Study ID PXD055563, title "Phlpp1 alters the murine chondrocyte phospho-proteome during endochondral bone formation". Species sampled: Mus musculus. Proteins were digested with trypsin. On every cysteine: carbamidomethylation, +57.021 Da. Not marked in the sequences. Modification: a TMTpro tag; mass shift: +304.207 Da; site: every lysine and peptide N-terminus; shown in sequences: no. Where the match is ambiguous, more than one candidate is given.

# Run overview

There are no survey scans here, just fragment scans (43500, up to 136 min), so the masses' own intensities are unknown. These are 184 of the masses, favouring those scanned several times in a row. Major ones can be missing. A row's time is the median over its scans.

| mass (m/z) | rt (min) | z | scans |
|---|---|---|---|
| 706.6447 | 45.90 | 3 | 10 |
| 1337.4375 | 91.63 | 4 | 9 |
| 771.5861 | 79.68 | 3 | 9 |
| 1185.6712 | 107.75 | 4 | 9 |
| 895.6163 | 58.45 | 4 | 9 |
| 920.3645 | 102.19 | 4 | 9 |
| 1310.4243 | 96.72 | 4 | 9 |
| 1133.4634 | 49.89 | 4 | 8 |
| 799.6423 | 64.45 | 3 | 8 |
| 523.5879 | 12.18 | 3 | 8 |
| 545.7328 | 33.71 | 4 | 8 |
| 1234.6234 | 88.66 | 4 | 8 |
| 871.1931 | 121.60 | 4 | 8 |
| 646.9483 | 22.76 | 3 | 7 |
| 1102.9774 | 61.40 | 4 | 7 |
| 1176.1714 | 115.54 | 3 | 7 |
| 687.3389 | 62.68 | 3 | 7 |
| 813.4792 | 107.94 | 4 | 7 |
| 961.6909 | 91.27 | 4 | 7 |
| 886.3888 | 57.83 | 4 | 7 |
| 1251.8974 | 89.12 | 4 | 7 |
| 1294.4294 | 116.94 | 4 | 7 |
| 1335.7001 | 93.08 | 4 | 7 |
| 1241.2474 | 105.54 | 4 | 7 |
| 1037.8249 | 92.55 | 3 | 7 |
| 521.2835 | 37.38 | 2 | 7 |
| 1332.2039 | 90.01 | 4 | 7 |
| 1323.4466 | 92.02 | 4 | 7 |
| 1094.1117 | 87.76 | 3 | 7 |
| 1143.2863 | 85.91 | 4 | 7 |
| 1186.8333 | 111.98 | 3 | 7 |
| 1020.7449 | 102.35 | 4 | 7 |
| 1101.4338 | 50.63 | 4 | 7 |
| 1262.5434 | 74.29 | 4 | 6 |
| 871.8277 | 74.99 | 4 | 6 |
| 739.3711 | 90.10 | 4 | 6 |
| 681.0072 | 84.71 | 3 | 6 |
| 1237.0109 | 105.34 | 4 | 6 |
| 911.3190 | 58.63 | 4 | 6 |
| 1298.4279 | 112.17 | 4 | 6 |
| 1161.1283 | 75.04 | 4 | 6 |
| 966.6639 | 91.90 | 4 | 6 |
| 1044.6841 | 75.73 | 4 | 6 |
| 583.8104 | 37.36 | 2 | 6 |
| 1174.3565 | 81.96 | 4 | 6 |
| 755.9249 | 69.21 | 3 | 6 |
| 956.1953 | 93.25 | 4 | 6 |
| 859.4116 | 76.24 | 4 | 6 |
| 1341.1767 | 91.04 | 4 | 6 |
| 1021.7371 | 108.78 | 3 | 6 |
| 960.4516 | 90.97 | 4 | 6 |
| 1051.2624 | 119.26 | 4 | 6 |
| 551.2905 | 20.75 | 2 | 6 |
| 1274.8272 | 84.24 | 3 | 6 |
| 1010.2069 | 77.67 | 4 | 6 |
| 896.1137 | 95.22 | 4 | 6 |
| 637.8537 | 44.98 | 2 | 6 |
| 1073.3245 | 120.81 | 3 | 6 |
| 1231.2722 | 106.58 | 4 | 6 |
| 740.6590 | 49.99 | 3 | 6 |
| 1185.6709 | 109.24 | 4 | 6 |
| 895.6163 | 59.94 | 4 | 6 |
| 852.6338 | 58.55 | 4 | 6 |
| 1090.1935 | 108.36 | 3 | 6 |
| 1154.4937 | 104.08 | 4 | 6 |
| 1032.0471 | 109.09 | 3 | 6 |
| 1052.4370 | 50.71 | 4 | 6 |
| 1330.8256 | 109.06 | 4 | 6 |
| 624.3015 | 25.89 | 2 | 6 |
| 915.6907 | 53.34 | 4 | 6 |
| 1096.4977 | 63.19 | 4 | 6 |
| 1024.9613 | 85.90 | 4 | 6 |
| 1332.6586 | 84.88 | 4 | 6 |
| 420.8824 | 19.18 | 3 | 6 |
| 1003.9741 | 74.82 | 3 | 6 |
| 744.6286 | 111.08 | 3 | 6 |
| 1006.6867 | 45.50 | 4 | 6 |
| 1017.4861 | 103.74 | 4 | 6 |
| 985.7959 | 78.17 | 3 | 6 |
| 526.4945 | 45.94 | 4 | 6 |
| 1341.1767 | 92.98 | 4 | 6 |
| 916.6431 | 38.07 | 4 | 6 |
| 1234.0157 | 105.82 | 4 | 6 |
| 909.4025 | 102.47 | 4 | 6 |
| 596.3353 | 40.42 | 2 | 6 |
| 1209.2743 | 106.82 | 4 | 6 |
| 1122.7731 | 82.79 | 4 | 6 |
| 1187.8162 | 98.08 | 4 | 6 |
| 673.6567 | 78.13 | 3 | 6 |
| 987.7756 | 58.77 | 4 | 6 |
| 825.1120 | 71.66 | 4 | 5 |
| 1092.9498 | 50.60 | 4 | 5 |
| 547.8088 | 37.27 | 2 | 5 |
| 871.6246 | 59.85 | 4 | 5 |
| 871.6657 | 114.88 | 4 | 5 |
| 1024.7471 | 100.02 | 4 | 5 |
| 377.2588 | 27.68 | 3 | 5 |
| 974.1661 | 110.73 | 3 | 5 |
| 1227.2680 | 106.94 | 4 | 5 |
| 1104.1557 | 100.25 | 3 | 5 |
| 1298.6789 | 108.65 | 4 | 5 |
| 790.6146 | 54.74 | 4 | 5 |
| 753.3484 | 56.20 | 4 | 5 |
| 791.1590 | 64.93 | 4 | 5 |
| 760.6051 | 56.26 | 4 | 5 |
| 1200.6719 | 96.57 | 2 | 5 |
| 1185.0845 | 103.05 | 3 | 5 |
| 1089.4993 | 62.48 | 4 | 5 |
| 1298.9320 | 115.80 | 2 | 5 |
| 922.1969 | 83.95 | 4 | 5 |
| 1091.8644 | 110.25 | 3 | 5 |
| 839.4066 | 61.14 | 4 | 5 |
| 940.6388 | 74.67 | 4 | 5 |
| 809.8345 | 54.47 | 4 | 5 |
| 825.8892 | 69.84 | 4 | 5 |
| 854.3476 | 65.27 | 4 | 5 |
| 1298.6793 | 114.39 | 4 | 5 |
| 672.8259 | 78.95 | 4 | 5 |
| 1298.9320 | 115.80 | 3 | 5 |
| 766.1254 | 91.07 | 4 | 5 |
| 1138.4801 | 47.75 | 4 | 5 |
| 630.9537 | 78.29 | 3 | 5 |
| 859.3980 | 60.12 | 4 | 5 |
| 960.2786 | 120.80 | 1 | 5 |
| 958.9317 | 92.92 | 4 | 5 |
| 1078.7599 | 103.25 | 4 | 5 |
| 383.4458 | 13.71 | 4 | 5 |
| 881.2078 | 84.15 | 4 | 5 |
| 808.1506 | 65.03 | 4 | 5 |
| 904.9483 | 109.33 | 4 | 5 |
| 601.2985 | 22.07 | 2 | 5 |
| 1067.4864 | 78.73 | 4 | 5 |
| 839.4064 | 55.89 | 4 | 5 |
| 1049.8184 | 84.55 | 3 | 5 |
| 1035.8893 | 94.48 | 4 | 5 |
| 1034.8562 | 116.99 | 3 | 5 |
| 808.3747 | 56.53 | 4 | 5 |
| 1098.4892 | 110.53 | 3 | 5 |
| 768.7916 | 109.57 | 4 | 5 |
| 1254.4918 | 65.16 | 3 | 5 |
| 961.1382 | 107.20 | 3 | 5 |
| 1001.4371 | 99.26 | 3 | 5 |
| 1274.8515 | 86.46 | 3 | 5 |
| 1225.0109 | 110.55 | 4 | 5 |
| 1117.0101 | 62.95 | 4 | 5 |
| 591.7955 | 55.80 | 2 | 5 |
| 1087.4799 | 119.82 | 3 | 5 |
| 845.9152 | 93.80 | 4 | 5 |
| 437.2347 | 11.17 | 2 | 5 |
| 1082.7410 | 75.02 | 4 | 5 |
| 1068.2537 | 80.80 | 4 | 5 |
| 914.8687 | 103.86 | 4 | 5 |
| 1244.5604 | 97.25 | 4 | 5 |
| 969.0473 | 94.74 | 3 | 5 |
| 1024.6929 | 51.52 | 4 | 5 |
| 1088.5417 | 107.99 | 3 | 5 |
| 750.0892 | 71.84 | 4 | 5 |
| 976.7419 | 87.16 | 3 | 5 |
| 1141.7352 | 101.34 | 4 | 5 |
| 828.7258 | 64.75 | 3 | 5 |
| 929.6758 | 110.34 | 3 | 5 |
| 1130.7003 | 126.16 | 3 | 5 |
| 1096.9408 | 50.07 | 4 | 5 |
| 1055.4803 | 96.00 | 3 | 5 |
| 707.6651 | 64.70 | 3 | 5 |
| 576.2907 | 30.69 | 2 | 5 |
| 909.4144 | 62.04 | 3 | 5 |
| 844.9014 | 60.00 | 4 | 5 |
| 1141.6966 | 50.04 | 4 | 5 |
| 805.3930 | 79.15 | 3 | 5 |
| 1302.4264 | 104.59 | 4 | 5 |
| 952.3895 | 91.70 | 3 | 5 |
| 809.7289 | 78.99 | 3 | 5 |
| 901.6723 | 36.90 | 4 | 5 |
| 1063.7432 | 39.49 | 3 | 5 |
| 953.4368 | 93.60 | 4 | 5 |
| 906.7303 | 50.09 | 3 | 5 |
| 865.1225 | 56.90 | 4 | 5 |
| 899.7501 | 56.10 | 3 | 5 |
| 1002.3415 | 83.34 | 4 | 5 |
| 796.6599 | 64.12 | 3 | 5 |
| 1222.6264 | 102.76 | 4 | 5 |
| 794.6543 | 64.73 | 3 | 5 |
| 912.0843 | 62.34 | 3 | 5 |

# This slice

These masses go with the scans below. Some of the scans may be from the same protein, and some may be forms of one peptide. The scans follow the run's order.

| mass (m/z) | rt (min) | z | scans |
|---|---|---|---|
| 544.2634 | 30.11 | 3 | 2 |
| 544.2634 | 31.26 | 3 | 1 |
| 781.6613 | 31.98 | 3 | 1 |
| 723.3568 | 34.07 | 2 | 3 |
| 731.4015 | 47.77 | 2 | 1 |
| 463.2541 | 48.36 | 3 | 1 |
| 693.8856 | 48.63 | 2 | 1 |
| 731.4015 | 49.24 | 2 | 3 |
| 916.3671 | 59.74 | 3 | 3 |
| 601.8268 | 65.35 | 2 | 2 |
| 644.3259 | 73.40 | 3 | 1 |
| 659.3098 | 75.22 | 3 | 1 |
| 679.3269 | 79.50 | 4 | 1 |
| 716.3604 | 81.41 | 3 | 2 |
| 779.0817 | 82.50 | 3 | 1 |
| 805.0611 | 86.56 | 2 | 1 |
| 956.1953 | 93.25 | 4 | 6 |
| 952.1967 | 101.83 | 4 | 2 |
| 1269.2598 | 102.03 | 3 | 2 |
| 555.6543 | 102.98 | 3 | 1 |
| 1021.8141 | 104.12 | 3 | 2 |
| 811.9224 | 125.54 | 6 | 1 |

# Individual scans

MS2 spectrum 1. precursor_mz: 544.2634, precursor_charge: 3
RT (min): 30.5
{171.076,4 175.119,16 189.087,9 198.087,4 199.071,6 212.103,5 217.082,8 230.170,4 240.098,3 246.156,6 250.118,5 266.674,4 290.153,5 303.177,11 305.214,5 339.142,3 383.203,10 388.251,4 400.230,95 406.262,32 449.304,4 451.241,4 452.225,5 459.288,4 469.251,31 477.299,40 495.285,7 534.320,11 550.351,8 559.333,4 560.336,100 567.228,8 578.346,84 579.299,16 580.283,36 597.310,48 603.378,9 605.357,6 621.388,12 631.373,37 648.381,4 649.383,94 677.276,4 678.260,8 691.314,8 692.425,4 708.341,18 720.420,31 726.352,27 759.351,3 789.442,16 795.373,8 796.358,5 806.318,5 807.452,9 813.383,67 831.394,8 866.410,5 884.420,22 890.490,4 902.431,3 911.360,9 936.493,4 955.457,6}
Peak identities: [(175.119, "y1"), (246.156, "y2"), (303.177, "y3"), (400.230, "y4"), (567.228, "y5"), (911.360, "y8"), (406.262, "b1"), (477.299, "b2"), (578.346, "b3"), (649.383, "b4"), (720.420, "b5"), (807.452, "b6"), (936.493, "b7"), (383.203, "y4-NH3"), (469.251, "y5-H3PO4"), (597.310, "y6-H3PO4"), (677.276, "y6-H2O"), (678.260, "y6-NH3"), (339.142, "y6-H2O 2+"), (726.352, "y7-H3PO4"), (806.318, "y7-H2O"), (813.383, "y8-H3PO4"), (884.420, "y9-H3PO4"), (955.457, "y10-H3PO4"), (459.288, "b2-H2O"), (560.336, "b3-H2O"), (631.373, "b4-H2O"), (789.442, "b6-H2O"), (449.304, "a2"), (550.351, "a3"), (621.388, "a4"), (692.425, "a5"), (189.087, "int(SE-CO)"), (199.071, "int(SE-H2O)"), (217.082, "int(SE)"), (305.214, "intact tag")]
Leading candidate: TATAASEQS[Phospho]PGAR
Est. probability: 99%
Protein: NEDD4-like E3 ubiquitin-protein ligase WWP2 (Wwp2, Q9DBH0)

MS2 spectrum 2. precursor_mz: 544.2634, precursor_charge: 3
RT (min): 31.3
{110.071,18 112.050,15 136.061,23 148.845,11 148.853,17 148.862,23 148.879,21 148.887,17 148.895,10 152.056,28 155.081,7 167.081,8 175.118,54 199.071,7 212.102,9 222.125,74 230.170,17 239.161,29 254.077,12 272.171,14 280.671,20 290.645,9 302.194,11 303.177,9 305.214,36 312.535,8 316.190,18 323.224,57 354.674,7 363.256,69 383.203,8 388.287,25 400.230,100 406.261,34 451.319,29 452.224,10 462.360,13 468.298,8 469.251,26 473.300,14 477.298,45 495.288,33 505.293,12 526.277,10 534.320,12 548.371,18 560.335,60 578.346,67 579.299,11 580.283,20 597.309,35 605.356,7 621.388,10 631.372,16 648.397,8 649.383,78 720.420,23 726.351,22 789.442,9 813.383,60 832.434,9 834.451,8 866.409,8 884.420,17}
The same precursor as scan 1. The peaks in common include scan 1's b1, b2, b3, b4, b5, y1, y3 and y4.
Peak identities: [(175.118, "y1"), (303.177, "y3"), (400.230, "y4"), (406.261, "b1"), (477.298, "b2"), (578.346, "b3"), (649.383, "b4"), (720.420, "b5"), (383.203, "y4-NH3"), (469.251, "y5-H3PO4"), (597.309, "y6-H3PO4"), (726.351, "y7-H3PO4"), (813.383, "y8-H3PO4"), (884.420, "y9-H3PO4"), (560.335, "b3-H2O"), (631.372, "b4-H2O"), (789.442, "b6-H2O"), (621.388, "a4"), (155.081, "int(PG)"), (305.214, "intact tag")]
Leading candidate: TATAASEQS[Phospho]PGAR
Est. probability: 99%
Protein: NEDD4-like E3 ubiquitin-protein ligase WWP2 (Wwp2, Q9DBH0)

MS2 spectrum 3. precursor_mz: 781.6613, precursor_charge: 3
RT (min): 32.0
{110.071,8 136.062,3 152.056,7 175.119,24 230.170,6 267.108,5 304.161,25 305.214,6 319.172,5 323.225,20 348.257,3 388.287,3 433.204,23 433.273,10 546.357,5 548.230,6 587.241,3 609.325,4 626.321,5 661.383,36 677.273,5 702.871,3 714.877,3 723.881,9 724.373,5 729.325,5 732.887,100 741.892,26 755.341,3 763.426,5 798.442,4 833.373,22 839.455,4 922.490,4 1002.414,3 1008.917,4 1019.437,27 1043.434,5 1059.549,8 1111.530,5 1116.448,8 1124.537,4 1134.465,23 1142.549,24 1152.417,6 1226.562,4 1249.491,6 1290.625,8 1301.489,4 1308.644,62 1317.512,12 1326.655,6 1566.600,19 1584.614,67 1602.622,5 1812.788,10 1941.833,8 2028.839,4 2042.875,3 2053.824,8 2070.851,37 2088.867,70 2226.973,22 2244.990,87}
Peak identities: [(175.119, "y1"), (304.161, "y2"), (433.204, "y3"), (548.230, "y4"), (677.273, "y5"), (833.373, "y6"), (1019.437, "y8"), (1134.465, "y9"), (1249.491, "y10"), (433.273, "b1"), (546.357, "b2"), (661.383, "b3"), (798.442, "b4"), (1002.414, "y8-NH3"), (1116.448, "y9-H2O"), (1584.614, "y13-H3PO4"), (1111.530, "b7-H3PO4"), (1226.562, "b8-H3PO4"), (1812.788, "b13-H3PO4"), (1941.833, "b14-H3PO4"), (110.071, "imm(H)"), (305.214, "intact tag")]
Leading candidate: QLDHES[Phospho]DDADREDEER
Est. probability: 99%
Protein: DmX-like protein 2 (Dmxl2, Q8BPN8)

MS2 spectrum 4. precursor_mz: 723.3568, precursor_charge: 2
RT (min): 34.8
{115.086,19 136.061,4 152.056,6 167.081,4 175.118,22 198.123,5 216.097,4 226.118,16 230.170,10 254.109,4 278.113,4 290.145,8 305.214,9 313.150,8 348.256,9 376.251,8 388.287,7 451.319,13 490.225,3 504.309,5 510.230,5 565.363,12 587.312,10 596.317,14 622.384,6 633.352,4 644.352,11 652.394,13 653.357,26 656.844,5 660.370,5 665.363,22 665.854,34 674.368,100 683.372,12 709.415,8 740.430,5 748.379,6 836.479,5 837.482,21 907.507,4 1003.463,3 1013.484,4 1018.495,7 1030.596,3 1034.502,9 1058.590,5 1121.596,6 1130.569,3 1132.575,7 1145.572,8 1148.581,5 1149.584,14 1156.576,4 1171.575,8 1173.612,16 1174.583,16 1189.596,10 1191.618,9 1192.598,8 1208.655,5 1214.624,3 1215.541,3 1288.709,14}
Peak identities: [(175.118, "y1"), (290.145, "y2"), (490.225, "y4"), (376.251, "b1"), (1156.576, "b8"), (1058.590, "b8-H3PO4"), (1173.612, "b9-H3PO4"), (587.312, "b9-H3PO4 2+"), (348.256, "a1"), (674.368, "p-H3PO4 2+"), (305.214, "intact tag")]
Leading candidate: AGSRLS[Phospho]AEDR
Est. probability: 45%
Alternative assignments: AGS[Phospho]RLSAEDR, probability 45%
The peaks do not settle the modification site.
Protein: Syntaxin-12 (Stx12, Q9ER00)

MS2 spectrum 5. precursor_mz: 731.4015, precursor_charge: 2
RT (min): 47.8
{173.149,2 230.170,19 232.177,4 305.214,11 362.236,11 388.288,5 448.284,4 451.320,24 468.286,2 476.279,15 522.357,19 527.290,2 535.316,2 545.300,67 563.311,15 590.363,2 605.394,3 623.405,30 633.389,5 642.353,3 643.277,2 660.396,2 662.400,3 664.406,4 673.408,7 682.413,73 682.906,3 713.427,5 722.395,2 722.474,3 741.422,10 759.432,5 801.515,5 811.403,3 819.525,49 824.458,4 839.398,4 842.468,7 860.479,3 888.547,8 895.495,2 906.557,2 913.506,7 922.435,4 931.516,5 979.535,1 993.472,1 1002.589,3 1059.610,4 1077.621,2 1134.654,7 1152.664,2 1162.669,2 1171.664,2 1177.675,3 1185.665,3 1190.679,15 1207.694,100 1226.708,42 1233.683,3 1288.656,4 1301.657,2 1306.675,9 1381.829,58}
Peak identities: [(451.320, "y1"), (522.357, "y2"), (623.405, "y3"), (722.474, "y4"), (819.525, "y5"), (362.236, "b1"), (476.279, "b2"), (643.277, "b3"), (839.398, "b5"), (605.394, "y3-H2O"), (801.515, "y5-H2O"), (888.547, "y6-H3PO4"), (1002.589, "y7-H3PO4"), (545.300, "b3-H3PO4"), (642.353, "b4-H3PO4"), (741.422, "b5-H3PO4"), (842.468, "b6-H3PO4"), (922.435, "b6-H2O"), (913.506, "b7-H3PO4"), (993.472, "b7-H2O"), (448.284, "a2"), (811.403, "a5"), (682.413, "p-H3PO4 2+"), (722.395, "p-H2O 2+"), (305.214, "intact tag")]
Leading candidate: GNS[Phospho]PVTAK
Est. probability: 99%
Protein: p21-activated protein kinase-interacting protein 1 (Pak1ip1, Q9DCE5)

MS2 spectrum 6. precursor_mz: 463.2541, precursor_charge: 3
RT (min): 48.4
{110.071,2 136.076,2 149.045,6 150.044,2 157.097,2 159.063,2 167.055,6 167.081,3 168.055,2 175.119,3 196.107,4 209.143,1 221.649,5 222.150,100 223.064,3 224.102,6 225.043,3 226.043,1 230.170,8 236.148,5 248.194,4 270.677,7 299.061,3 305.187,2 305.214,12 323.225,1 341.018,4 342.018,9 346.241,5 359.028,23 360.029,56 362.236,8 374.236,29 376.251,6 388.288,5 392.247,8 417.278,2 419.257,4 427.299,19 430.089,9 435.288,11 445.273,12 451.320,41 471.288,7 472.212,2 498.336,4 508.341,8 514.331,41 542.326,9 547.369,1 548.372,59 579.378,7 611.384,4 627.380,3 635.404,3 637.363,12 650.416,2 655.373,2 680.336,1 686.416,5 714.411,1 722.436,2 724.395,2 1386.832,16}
Peak identities: [(451.320, "y1"), (548.372, "y2"), (635.404, "y3"), (722.436, "y4"), (472.212, "b1"), (471.288, "b2-H3PO4"), (655.373, "b4-H3PO4"), (305.214, "intact tag")]
Leading candidate: S[Phospho]PPSSPK
Est. probability: 99%
Protein: Choline-phosphate cytidylyltransferase B (Pcyt1b, Q811Q9) (or a close relative)

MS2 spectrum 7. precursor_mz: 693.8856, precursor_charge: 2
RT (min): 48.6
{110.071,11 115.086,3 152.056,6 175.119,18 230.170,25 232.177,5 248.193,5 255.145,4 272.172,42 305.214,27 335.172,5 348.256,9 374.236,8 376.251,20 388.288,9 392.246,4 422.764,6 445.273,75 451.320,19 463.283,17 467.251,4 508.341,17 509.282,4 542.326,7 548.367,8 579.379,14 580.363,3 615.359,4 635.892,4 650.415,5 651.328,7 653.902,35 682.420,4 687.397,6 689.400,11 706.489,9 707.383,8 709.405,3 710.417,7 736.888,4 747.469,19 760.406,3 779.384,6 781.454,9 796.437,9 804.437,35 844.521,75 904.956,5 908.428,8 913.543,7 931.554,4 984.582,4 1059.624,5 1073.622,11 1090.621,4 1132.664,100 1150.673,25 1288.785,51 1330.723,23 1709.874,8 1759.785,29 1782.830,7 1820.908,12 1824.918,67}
Peak identities: [(451.320, "y1"), (508.341, "y2"), (579.379, "y3"), (650.415, "y4"), (747.469, "y5"), (374.236, "y5 2+"), (844.521, "y6"), (422.764, "y6 2+"), (376.251, "b1"), (913.543, "y7-H3PO4"), (445.273, "b2-H3PO4"), (542.326, "b3-H3PO4"), (710.417, "b5-H3PO4"), (781.454, "b6-H3PO4"), (348.256, "a1"), (305.214, "intact tag")]
Leading candidate: AS[Phospho]PPAAGK
Est. probability: 99%
Protein: La-related protein 4B (Larp4b, Q6A0A2)

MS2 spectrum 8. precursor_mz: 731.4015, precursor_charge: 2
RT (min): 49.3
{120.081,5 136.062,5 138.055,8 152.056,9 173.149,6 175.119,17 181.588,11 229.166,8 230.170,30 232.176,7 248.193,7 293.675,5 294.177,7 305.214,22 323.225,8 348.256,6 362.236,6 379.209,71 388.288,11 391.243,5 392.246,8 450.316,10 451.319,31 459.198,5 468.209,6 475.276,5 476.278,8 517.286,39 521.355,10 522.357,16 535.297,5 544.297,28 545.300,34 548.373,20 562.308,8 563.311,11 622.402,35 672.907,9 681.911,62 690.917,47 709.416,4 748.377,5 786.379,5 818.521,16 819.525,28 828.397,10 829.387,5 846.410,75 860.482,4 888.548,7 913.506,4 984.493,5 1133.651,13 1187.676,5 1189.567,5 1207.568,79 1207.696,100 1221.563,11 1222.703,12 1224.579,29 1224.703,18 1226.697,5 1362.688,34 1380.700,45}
Same precursor as scan 5, but 2 min later. The peaks in common include that scan's b1, b2, y1, y2 and y5.
Peak identities: [(451.319, "y1"), (522.357, "y2"), (819.525, "y5"), (362.236, "b1"), (476.278, "b2"), (888.548, "y6-H3PO4"), (545.300, "b3-H3PO4"), (913.506, "b7-H3PO4"), (305.214, "intact tag")]
Leading candidate: GNS[Phospho]PVTAK
Est. probability: 85%
Protein: p21-activated protein kinase-interacting protein 1 (Pak1ip1, Q9DCE5)

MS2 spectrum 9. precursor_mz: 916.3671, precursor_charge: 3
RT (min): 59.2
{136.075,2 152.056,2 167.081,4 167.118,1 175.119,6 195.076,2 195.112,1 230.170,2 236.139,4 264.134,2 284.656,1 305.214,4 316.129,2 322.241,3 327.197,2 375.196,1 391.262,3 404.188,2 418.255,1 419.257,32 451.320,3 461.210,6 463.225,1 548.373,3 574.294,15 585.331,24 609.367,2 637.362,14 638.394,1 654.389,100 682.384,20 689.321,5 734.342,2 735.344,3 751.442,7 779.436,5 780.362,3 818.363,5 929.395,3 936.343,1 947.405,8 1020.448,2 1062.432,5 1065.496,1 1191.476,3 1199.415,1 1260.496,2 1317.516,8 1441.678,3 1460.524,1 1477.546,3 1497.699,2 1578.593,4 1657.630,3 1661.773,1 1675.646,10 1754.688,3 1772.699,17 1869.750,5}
Peak identities: [(175.119, "y1"), (404.188, "y4"), (461.210, "y5"), (574.294, "y6"), (689.321, "y7"), (818.363, "y8"), (947.405, "y9"), (1062.432, "y10"), (1191.476, "y11"), (419.257, "b1"), (780.362, "b4"), (929.395, "y9-H2O"), (1260.496, "y12-H3PO4"), (1317.516, "y13-H3PO4"), (1477.546, "y14-H3PO4"), (1578.593, "y15-H3PO4"), (1675.646, "y16-H3PO4"), (1772.699, "y17-H3PO4"), (1869.750, "y18-H3PO4"), (585.331, "b3-H3PO4"), (682.384, "b4-H3PO4"), (779.436, "b5-H3PO4"), (391.262, "a1"), (167.118, "int(PP-CO)"), (195.112, "int(PP)"), (305.214, "intact tag")]
Leading candidate: NPS[Phospho]PPPPTCGS[Phospho]EDEEDLGGGDR
Est. probability: 98%
Protein: Protein SAAL1 (Saal1, Q9D2C2)

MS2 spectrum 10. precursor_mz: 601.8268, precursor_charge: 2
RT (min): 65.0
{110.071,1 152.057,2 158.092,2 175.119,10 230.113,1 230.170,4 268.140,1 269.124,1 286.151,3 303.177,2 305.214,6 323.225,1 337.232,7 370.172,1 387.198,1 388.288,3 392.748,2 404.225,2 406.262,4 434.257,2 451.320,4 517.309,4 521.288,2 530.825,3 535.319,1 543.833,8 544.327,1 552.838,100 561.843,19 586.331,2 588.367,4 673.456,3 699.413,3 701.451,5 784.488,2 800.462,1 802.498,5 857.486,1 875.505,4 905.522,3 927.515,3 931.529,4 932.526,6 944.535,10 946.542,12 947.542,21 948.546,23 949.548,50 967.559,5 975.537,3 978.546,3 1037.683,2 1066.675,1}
Peak identities: [(175.119, "y1"), (303.177, "y2"), (404.225, "y3"), (517.309, "y4"), (406.262, "b1"), (158.092, "y1-NH3"), (286.151, "y2-NH3"), (387.198, "y3-NH3"), (586.331, "y5-H3PO4"), (699.413, "y6-H3PO4"), (588.367, "b3-H3PO4"), (701.451, "b4-H3PO4"), (802.498, "b5-H3PO4"), (552.838, "p-H3PO4 2+"), (305.214, "intact tag")]
Leading candidate: TLS[Phospho]LTQR
Est. probability: 99%
Protein: Rho guanine nucleotide exchange factor TIAM2 (Tiam2, Q6ZPF3)

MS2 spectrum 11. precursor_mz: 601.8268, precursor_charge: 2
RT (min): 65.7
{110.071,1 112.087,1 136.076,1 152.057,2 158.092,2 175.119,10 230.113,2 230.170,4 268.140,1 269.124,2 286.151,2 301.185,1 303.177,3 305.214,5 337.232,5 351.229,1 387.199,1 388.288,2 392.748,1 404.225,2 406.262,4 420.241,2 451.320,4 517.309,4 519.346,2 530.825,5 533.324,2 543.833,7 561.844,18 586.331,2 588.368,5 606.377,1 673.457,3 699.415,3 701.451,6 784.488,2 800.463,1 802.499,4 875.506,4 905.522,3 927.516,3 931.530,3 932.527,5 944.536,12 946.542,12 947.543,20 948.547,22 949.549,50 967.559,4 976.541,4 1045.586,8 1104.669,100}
The same precursor as scan 10. Recurring here: that scan's b1, y1, y2, y3 and y4.
Peak identities: [(175.119, "y1"), (303.177, "y2"), (404.225, "y3"), (517.309, "y4"), (406.262, "b1"), (519.346, "b2"), (158.092, "y1-NH3"), (286.151, "y2-NH3"), (387.199, "y3-NH3"), (586.331, "y5-H3PO4"), (699.415, "y6-H3PO4"), (588.368, "b3-H3PO4"), (701.451, "b4-H3PO4"), (802.499, "b5-H3PO4"), (112.087, "imm(R-NH3)"), (305.214, "intact tag")]
Leading candidate: TLS[Phospho]LTQR
Est. probability: 90%
Protein: Rho guanine nucleotide exchange factor TIAM2 (Tiam2, Q6ZPF3)

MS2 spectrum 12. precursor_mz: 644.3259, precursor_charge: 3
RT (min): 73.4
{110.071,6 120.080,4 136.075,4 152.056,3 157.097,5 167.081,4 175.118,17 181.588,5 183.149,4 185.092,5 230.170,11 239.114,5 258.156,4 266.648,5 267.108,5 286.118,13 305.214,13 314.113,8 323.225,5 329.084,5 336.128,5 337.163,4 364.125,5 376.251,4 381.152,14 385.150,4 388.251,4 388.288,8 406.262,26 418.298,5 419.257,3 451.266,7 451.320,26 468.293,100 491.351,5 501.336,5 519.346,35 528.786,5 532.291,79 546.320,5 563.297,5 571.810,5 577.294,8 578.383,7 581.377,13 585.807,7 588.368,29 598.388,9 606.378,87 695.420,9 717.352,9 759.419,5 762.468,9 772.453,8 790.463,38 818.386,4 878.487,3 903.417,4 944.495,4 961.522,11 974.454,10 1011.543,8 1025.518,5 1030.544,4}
Peak identities: [(175.118, "y1"), (532.291, "y4"), (266.648, "y4 2+"), (759.419, "y6"), (406.262, "b1"), (519.346, "b2"), (606.378, "b3"), (790.463, "b5"), (258.156, "y2-CH4SO"), (468.293, "y4-CH4SO"), (581.377, "y5-CH4SO"), (695.420, "y6-CH4SO"), (501.336, "b2-H2O"), (588.368, "b3-H2O"), (772.453, "b5-H2O"), (491.351, "a2"), (578.383, "a3"), (762.468, "a5"), (157.097, "int(SP-CO)"), (167.081, "int(SP-H2O)"), (185.092, "int(SP)"), (305.214, "intact tag")]
Leading candidate: TISPSTS[Phospho]NNIPLM[Oxidation]R
Est. probability: 80%
Alternative assignments: TISPST[Phospho]SNNIPLM[Oxidation]R, probability 10%; TISPS[Phospho]TSNNIPLM[Oxidation]R, probability 5%
The peaks do not settle the modification site.
Protein: Serine/threonine-protein kinase D3 (Prkd3, Q8K1Y2) (or a close relative)

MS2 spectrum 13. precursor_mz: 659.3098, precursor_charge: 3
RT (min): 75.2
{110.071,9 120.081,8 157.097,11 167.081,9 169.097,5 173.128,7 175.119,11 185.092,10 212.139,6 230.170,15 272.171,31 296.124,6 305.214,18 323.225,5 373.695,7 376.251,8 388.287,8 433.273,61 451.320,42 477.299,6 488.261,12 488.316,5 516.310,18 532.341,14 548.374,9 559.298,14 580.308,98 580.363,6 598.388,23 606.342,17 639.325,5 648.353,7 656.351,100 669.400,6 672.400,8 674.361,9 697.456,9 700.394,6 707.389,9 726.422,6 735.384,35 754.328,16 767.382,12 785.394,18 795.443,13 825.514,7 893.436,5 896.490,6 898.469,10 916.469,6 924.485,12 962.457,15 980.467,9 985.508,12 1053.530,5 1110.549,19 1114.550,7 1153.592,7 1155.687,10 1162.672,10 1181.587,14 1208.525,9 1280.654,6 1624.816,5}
Peak identities: [(175.119, "y1"), (272.171, "y2"), (754.328, "y6"), (433.273, "b1"), (580.308, "b2"), (893.436, "b5"), (980.467, "b6"), (488.261, "y4-H3PO4"), (559.298, "y5-H3PO4"), (656.351, "y6-H3PO4"), (785.394, "y7-H3PO4"), (898.469, "y8-H3PO4"), (985.508, "y9-H3PO4"), (1114.550, "y10-H3PO4"), (516.310, "b2-CH4SO"), (700.394, "b4-CH4SO"), (916.469, "b6-CH4SO"), (962.457, "b6-H2O"), (157.097, "int(PS-CO)"), (167.081, "int(PS-H2O)"), (169.097, "int(PA)"), (185.092, "int(PS)"), (120.081, "imm(F)"), (305.214, "intact tag")]
Leading candidate: QM[Oxidation]PSESLEPAFS[Phospho]PR
Est. probability: 99%
Protein: BRISC complex subunit Abraxas 2 (Abraxas2, Q3TCJ1)

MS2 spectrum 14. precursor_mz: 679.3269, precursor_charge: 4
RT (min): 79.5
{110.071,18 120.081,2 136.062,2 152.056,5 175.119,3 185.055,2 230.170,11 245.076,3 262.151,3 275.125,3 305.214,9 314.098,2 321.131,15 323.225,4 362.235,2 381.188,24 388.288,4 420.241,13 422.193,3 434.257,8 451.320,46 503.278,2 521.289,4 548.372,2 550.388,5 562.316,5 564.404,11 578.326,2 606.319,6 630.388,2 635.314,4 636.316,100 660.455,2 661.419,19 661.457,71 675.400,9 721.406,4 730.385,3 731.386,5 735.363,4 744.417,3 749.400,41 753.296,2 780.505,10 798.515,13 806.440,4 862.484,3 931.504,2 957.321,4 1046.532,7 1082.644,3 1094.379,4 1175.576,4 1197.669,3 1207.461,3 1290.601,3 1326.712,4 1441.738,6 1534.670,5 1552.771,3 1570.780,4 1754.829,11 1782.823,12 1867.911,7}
Peak identities: [(451.320, "y1"), (564.404, "y2"), (661.457, "y3"), (798.515, "y4"), (1082.644, "y6"), (1197.669, "y7"), (1326.712, "y8"), (1441.738, "y9"), (1570.780, "y10"), (434.257, "b1"), (521.289, "b2"), (636.316, "b3"), (749.400, "b4"), (862.484, "b5"), (780.505, "y4-H2O"), (1552.771, "y10-H2O"), (1754.829, "y12-H3PO4"), (1867.911, "y13-H3PO4"), (503.278, "b2-H2O"), (731.386, "b4-H2O"), (931.504, "b6-H3PO4"), (1046.532, "b7-H3PO4"), (1175.576, "b8-H3PO4"), (1290.601, "b9-H3PO4"), (1534.670, "b11-H3PO4"), (721.406, "a4"), (245.076, "int(DE)"), (275.125, "int(HH)"), (422.193, "int(FHH)"), (110.071, "imm(H)"), (120.081, "imm(F)"), (305.214, "intact tag")]
Leading candidate: ESDILS[Phospho]DEDEDFHHPLK
Est. probability: 99%
Protein: Rho guanine nucleotide exchange factor TIAM2 (Tiam2, Q6ZPF3)

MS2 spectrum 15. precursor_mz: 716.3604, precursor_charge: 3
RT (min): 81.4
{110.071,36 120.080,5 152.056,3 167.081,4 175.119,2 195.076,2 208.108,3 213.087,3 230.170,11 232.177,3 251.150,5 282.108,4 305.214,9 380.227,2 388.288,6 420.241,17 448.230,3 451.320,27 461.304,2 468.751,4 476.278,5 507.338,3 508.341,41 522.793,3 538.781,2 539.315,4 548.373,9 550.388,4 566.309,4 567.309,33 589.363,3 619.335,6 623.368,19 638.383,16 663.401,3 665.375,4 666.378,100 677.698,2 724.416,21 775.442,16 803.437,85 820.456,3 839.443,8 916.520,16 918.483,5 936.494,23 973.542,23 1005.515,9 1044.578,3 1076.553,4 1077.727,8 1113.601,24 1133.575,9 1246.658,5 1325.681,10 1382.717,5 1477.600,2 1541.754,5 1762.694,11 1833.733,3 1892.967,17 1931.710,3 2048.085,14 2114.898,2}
Peak identities: [(451.320, "y1"), (508.341, "y2"), (623.368, "y3"), (420.241, "b1"), (567.309, "b2"), (666.378, "b3"), (803.437, "b4"), (916.520, "b5"), (973.542, "b6"), (1044.578, "b7"), (522.793, "b7 2+"), (566.309, "b8 2+"), (918.483, "y6-H3PO4"), (1005.515, "y7-H3PO4"), (1076.553, "y8-H3PO4"), (538.781, "y8-H3PO4 2+"), (1133.575, "y9-H3PO4"), (1246.658, "y10-H3PO4"), (1113.601, "b8-H2O"), (1325.681, "b10-H2O"), (1541.754, "b12-H3PO4"), (539.315, "a2"), (638.383, "a3"), (775.442, "a4"), (213.087, "int(PD)"), (251.150, "int(HL)"), (110.071, "imm(H)"), (120.080, "imm(F)"), (305.214, "intact tag")]
Leading candidate: DFVHLGASPDT[Phospho]N[Deamidated]GK
Est. probability: 90%
Protein: Interferon regulatory factor 3 (Irf3, P70671)

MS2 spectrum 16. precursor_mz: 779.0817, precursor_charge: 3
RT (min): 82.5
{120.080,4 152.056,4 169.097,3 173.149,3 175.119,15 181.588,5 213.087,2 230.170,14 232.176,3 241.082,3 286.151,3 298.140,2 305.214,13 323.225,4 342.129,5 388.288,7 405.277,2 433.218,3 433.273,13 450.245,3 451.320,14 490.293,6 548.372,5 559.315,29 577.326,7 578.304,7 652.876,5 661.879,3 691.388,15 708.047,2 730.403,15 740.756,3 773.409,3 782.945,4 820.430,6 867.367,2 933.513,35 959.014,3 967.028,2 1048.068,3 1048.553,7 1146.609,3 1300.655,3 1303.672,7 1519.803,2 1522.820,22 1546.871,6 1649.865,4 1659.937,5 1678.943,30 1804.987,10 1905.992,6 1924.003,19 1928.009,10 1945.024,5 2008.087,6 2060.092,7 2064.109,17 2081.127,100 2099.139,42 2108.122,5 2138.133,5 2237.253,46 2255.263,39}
Peak identities: [(175.119, "y1"), (450.245, "y3"), (578.304, "y4"), (691.388, "y5"), (820.430, "y6"), (933.513, "y7"), (1678.943, "y11"), (433.273, "b1"), (490.293, "b2"), (286.151, "y2-NH3"), (433.218, "y3-NH3"), (1804.987, "y13-H3PO4"), (559.315, "b3-H3PO4"), (652.876, "b7-H3PO4 2+"), (1546.871, "b9-H3PO4"), (405.277, "a1"), (773.409, "p-NH3 3+"), (120.080, "imm(F)"), (305.214, "intact tag")]
Leading candidate: QGS[Phospho]PTKDIEIQFQR
Est. probability: 85%
Alternative assignments: QGSPT[Phospho]KDIEIQFQR, probability 15%
The peaks do not settle the modification site.
Protein: Rho guanine nucleotide exchange factor TIAM2 (Tiam2, Q6ZPF3)

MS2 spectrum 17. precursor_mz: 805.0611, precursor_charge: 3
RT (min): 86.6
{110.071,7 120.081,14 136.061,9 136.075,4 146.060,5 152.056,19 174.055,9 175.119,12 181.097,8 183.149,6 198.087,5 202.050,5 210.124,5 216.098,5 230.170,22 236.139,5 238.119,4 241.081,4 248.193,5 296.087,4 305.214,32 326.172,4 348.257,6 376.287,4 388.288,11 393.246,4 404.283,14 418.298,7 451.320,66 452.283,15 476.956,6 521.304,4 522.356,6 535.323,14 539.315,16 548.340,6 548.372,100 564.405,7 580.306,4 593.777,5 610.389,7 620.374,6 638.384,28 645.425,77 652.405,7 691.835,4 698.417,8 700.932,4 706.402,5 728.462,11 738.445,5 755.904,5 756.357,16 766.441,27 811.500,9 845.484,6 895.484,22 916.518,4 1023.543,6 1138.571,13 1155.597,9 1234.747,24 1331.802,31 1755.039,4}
Peak identities: no ion series assigned
Leading candidate: unassigned

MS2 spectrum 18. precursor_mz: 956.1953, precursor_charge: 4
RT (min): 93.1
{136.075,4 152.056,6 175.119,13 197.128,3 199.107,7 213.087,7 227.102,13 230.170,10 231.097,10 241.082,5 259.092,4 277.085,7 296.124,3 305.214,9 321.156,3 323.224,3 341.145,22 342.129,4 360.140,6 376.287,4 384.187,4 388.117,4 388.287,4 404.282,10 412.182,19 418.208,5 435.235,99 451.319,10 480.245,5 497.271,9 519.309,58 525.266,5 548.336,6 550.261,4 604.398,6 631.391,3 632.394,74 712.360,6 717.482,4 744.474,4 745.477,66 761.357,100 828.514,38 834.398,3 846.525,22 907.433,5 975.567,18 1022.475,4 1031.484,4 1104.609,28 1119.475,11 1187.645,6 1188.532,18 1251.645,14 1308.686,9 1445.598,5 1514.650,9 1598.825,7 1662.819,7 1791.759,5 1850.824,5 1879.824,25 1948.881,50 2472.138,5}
Peak identities: [(175.119, "y1"), (435.235, "y3"), (550.261, "y4"), (761.357, "y6"), (1308.686, "y8"), (712.360, "y9 2+"), (834.398, "y11 2+"), (404.282, "b1"), (519.309, "b2"), (632.394, "b3"), (745.477, "b4"), (846.525, "b5"), (975.567, "b6"), (1104.609, "b7"), (1251.645, "b8"), (1662.819, "b12"), (321.156, "y2-NH3"), (418.208, "y3-NH3"), (1948.881, "y14-H3PO4"), (1031.484, "y15-H3PO4 2+"), (828.514, "b5-H2O"), (1187.645, "b8-CH4SO"), (1598.825, "b12-CH4SO"), (376.287, "a1"), (604.398, "a3"), (717.482, "a4"), (199.107, "int(PE-CO)"), (213.087, "int(DP)"), (227.102, "int(PE)"), (231.097, "int(TE)"), (241.082, "int(EE-H2O)"), (259.092, "int(EE)"), (277.085, "int(EM[Oxidation])"), (341.145, "int(PEN)"), (342.129, "int(TEE-H2O)"), (360.140, "int(TEE)"), (412.182, "int(PENA)"), (525.266, "int(PENAL)"), (548.336, "int(DK)"), (136.075, "imm(Y)"), (305.214, "intact tag")]
Leading candidate: VDIITEEM[Oxidation]PENALPS[Phospho]DEDDKDPNDPYR
Est. probability: 99%
Protein: AP-3 complex subunit delta-1 (Ap3d1, O54774)

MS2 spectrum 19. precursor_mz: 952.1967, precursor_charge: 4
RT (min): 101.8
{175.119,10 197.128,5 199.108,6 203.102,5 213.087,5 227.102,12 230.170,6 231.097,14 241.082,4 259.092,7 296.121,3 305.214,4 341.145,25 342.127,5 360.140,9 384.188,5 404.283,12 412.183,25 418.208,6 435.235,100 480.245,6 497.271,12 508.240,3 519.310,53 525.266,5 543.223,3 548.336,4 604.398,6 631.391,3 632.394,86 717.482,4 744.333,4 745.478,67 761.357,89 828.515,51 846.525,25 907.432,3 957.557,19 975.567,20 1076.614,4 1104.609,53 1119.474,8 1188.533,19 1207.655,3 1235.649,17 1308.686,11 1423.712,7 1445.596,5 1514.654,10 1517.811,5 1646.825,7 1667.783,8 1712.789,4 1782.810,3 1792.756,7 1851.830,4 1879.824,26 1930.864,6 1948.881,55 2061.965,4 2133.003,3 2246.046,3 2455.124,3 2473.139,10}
Relative to scan 18, this peptide measures about 15.99 Da lighter. Shared peaks include that scan's b4, b5, b6, b7, y1, y3, y6 and y8. Moved by the same mass: scan 18's b8 to 1235.649, b12 to 1646.825.
Peak identities: [(175.119, "y1"), (435.235, "y3"), (761.357, "y6"), (1308.686, "y8"), (1423.712, "y9"), (1667.783, "y11"), (1782.810, "y12"), (744.333, "y16 3+"), (404.283, "b1"), (519.310, "b2"), (632.394, "b3"), (745.478, "b4"), (846.525, "b5"), (975.567, "b6"), (1104.609, "b7"), (1235.649, "b8"), (1646.825, "b12"), (418.208, "y3-NH3"), (1851.830, "y13-H3PO4"), (1948.881, "y14-H3PO4"), (2061.965, "y15-H3PO4"), (2133.003, "y16-H3PO4"), (2473.139, "y19-H3PO4"), (828.515, "b5-H2O"), (957.557, "b6-H2O"), (604.398, "a3"), (717.482, "a4"), (1076.614, "a7"), (1207.655, "a8"), (199.108, "int(PE-CO)"), (203.102, "int(TE-CO)"), (213.087, "int(DP)"), (227.102, "int(PE)"), (231.097, "int(TE)"), (241.082, "int(EE-H2O)"), (259.092, "int(EE)"), (341.145, "int(PEN)"), (342.127, "int(TEE-H2O)"), (360.140, "int(TEE)"), (412.183, "int(PENA)"), (525.266, "int(PENAL)"), (548.336, "int(DK)"), (305.214, "intact tag")]
Leading candidate: VDIITEEMPENALPS[Phospho]DEDDKDPNDPYR
Est. probability: 99%
Protein: AP-3 complex subunit delta-1 (Ap3d1, O54774)

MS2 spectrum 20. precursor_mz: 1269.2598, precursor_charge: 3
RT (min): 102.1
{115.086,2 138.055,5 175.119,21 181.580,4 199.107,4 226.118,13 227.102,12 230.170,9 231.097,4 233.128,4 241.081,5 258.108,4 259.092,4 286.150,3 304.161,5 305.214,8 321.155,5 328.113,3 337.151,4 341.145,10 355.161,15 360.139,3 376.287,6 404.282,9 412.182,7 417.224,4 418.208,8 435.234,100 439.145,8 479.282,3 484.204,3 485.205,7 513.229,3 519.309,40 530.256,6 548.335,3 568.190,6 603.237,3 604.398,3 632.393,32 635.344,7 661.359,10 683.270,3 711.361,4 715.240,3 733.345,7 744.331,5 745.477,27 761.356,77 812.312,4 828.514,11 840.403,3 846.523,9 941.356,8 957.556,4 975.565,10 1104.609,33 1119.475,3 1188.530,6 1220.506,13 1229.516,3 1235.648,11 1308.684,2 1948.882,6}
Same neutral mass as scan 19, in a different charge state and at about the same time. The peaks in common include scan 19's b5, b6, b7, b8, y1, y3, y6 and y8.
Peak identities: [(175.119, "y1"), (435.234, "y3"), (761.356, "y6"), (1308.684, "y8"), (404.282, "b1"), (519.309, "b2"), (632.393, "b3"), (745.477, "b4"), (846.523, "b5"), (975.565, "b6"), (1104.609, "b7"), (1235.648, "b8"), (321.155, "y2-NH3"), (417.224, "y3-H2O"), (418.208, "y3-NH3"), (744.331, "y6-NH3"), (1948.882, "y14-H3PO4"), (828.514, "b5-H2O"), (957.556, "b6-H2O"), (376.287, "a1"), (604.398, "a3"), (199.107, "int(PE-CO)"), (227.102, "int(PE)"), (231.097, "int(TE)"), (241.081, "int(EE-H2O)"), (259.092, "int(EE)"), (341.145, "int(PEN)"), (360.139, "int(TEE)"), (412.182, "int(PENA)"), (548.335, "int(DK)"), (305.214, "intact tag")]
Leading candidate: VDIITEEMPENALPS[Phospho]DEDDKDPNDPYR
Est. probability: 99%
Protein: AP-3 complex subunit delta-1 (Ap3d1, O54774)

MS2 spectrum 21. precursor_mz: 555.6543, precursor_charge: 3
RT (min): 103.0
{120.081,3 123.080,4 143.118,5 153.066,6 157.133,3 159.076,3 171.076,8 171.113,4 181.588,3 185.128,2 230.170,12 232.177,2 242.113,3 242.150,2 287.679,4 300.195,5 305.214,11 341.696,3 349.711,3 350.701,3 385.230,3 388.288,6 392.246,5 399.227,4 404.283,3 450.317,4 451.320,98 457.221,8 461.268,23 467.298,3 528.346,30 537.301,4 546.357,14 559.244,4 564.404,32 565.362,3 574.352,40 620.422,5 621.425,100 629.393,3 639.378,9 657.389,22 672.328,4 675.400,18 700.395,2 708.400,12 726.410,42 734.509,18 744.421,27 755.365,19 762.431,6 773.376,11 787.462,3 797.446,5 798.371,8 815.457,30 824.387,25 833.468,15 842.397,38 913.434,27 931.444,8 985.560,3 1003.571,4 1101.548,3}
Peak identities: [(451.320, "y1"), (564.404, "y2"), (621.425, "y3"), (734.509, "y4"), (392.246, "b1"), (559.244, "b2"), (672.328, "b3"), (773.376, "b4"), (931.444, "b6"), (1101.548, "b8"), (461.268, "b2-H3PO4"), (574.352, "b3-H3PO4"), (675.400, "b4-H3PO4"), (755.365, "b4-H2O"), (762.431, "b5-H3PO4"), (842.397, "b5-H2O"), (833.468, "b6-H3PO4"), (913.434, "b6-H2O"), (1003.571, "b8-H3PO4"), (143.118, "int(LG-CO)"), (157.133, "int(AL-CO)"), (159.076, "int(SA)"), (171.113, "int(LG)"), (185.128, "int(AL)"), (242.150, "int(ALG)"), (305.214, "intact tag")]
Leading candidate: SS[Phospho]ITSALGLK
Est. probability: 98%
Protein: cDNA sequence BC034090 (BC034090, A0A087WP46)

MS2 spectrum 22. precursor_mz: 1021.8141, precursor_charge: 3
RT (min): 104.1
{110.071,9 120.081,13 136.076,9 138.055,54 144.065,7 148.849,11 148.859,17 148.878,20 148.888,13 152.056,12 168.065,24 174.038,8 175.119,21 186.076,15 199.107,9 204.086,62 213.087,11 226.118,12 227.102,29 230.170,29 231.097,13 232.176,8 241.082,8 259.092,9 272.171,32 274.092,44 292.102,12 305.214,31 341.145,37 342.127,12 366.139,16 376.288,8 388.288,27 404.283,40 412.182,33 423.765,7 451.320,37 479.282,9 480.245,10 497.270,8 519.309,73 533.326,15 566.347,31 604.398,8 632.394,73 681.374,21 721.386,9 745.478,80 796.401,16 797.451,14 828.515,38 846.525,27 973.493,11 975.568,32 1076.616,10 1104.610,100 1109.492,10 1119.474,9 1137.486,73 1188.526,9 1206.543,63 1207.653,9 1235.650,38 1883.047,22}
Compared with scan 20, this peptide measures about 742.34 Da lighter. Recurring here: scan 20's b1, b2, b3, b4, b5, b6, b7 and b8. Shifted by that mass: scan 20's y8 to 566.347 (y2 here).
Peak identities: [(566.347, "y2"), (681.374, "y3"), (796.401, "y4"), (404.283, "b1"), (519.309, "b2"), (632.394, "b3"), (745.478, "b4"), (846.525, "b5"), (975.568, "b6"), (1104.610, "b7"), (1235.650, "b8"), (1109.492, "y7-H3PO4"), (1206.543, "y8-H3PO4"), (828.515, "b5-H2O"), (376.288, "a1"), (604.398, "a3"), (1076.616, "a7"), (1207.653, "a8"), (199.107, "int(PE-CO)"), (213.087, "int(TE-H2O)"), (227.102, "int(PE)"), (231.097, "int(TE)"), (241.082, "int(EE-H2O)"), (259.092, "int(EE)"), (341.145, "int(PEN)"), (412.182, "int(PENA)"), (305.214, "intact tag")]
Leading candidate: VDIITEEMPENALPS[Phospho]DEDDKD
Est. probability: 99%
Protein: AP-3 complex subunit delta-1 (Ap3d1, O54774)

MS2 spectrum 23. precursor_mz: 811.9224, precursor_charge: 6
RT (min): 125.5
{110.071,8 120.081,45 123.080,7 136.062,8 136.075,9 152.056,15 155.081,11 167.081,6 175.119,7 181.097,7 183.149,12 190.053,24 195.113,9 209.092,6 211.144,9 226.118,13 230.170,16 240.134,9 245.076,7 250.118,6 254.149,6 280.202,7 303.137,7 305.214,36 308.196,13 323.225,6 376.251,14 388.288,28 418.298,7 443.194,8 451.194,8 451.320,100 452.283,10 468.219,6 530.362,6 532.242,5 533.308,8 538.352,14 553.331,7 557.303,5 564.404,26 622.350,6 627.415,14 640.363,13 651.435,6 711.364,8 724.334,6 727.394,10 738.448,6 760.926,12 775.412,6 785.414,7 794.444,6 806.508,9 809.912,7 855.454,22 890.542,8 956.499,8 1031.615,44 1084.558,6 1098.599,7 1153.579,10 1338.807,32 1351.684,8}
Peak identities: [(451.320, "y1"), (564.404, "y2"), (806.508, "y5"), (1031.615, "y8"), (1338.807, "y11"), (452.283, "b1"), (553.331, "b2"), (640.363, "b3"), (727.394, "b4"), (855.454, "b5"), (956.499, "b6"), (1084.558, "b7"), (622.350, "b3-H2O"), (1153.579, "b8-H3PO4"), (1351.684, "b10-H3PO4"), (155.081, "int(PG)"), (183.149, "int(PL-CO)"), (195.113, "int(PP)"), (211.144, "int(PL)"), (226.118, "int(PGA)"), (308.196, "int(PPL)"), (468.219, "int(PGAAGN)"), (530.362, "int(PK)"), (533.308, "int(PPLPGA)"), (627.415, "int(PPK)"), (120.081, "imm(F)"), (305.214, "intact tag")]
Leading candidate: FTSSQTQS[Phospho]PTPPKPPS[Phospho]PSFELGLSNFPPLPGAAGNLK
Est. probability: 40%
Alternative assignments: FTSSQTQSPT[Phospho]PPKPPS[Phospho]PSFELGLSNFPPLPGAAGNLK, probability 15%; FTSSQTQS[Phospho]PTPPKPPSPS[Phospho]FELGLSNFPPLPGAAGNLK, probability 10%; FTSSQTQS[Phospho]PTPPKPPSPSFELGLS[Phospho]NFPPLPGAAGNLK, probability 10%
The peaks do not settle the modification site.
Protein: La-related protein 4B (Larp4b, Q6A0A2), if the peptide is right

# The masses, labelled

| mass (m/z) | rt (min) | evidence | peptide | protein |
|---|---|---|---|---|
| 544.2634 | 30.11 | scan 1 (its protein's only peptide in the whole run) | TATAASEQS[Phospho]PGAR | Wwp2 (rests on one peptide) |
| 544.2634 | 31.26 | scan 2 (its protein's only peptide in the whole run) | TATAASEQS[Phospho]PGAR | Wwp2 (rests on one peptide) |
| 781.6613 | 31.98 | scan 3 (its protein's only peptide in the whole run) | QLDHES[Phospho]DDADREDEER | Dmxl2 (rests on one peptide) |
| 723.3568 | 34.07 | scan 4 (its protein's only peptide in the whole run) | AGSRLS[Phospho]AEDR (site uncertain) | Stx12 (rests on one peptide) |
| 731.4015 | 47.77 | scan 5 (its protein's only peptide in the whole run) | GNS[Phospho]PVTAK | Pak1ip1 (rests on one peptide) |
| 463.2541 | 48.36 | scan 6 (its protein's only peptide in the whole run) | S[Phospho]PPSSPK | Pcyt1b (or a close relative) (rests on one peptide) |
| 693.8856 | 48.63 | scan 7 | AS[Phospho]PPAAGK | Larp4b |
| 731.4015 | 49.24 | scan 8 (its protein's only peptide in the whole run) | GNS[Phospho]PVTAK | Pak1ip1 (rests on one peptide) |
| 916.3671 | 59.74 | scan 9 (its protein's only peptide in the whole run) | NPS[Phospho]PPPPTCGS[Phospho]EDEEDLGGGDR | Saal1 (rests on one peptide) |
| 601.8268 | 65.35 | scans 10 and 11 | TLS[Phospho]LTQR | Tiam2 |
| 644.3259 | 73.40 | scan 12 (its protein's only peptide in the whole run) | TISPSTS[Phospho]NNIPLM[Oxidation]R (site uncertain) | Prkd3 (or a close relative) (rests on one peptide) |
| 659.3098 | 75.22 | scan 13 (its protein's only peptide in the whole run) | QM[Oxidation]PSESLEPAFS[Phospho]PR | Abraxas2 (rests on one peptide) |
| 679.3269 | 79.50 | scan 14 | ESDILS[Phospho]DEDEDFHHPLK | Tiam2 |
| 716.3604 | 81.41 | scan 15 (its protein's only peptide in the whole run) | DFVHLGASPDT[Phospho]N[Deamidated]GK | Irf3 (rests on one peptide) |
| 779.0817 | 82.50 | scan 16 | QGS[Phospho]PTKDIEIQFQR (site uncertain) | Tiam2 |
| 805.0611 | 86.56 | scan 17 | unknown | - |
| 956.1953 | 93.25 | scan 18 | VDIITEEM[Oxidation]PENALPS[Phospho]DEDDKDPNDPYR | Ap3d1 |
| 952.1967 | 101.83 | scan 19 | VDIITEEMPENALPS[Phospho]DEDDKDPNDPYR | Ap3d1 |
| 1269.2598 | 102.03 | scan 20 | VDIITEEMPENALPS[Phospho]DEDDKDPNDPYR | Ap3d1 |
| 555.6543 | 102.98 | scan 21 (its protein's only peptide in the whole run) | SS[Phospho]ITSALGLK | cDNA sequence BC034090 (A0A087WP46) (rests on one peptide) |
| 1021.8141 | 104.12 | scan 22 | VDIITEEMPENALPS[Phospho]DEDDKD | Ap3d1 |
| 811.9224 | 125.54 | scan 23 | FTSSQTQS[Phospho]PTPPKPPS[Phospho]PSFELGLSNFPPLPGAAGNLK (only a guess) | Larp4b, if the peptide is right |

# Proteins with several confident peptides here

- Scans 10, 11, 14 and 16: 3 peptides of Rho guanine nucleotide exchange factor TIAM2 (Tiam2, Q6ZPF3). These scans cover residues 749-755 and 1585-1615 of its 1715 residues.
- Scans 18, 19, 20 and 22: 2 peptides of AP-3 complex subunit delta-1 (Ap3d1, O54774). These scans cover residues 770-796 of its 1199 residues.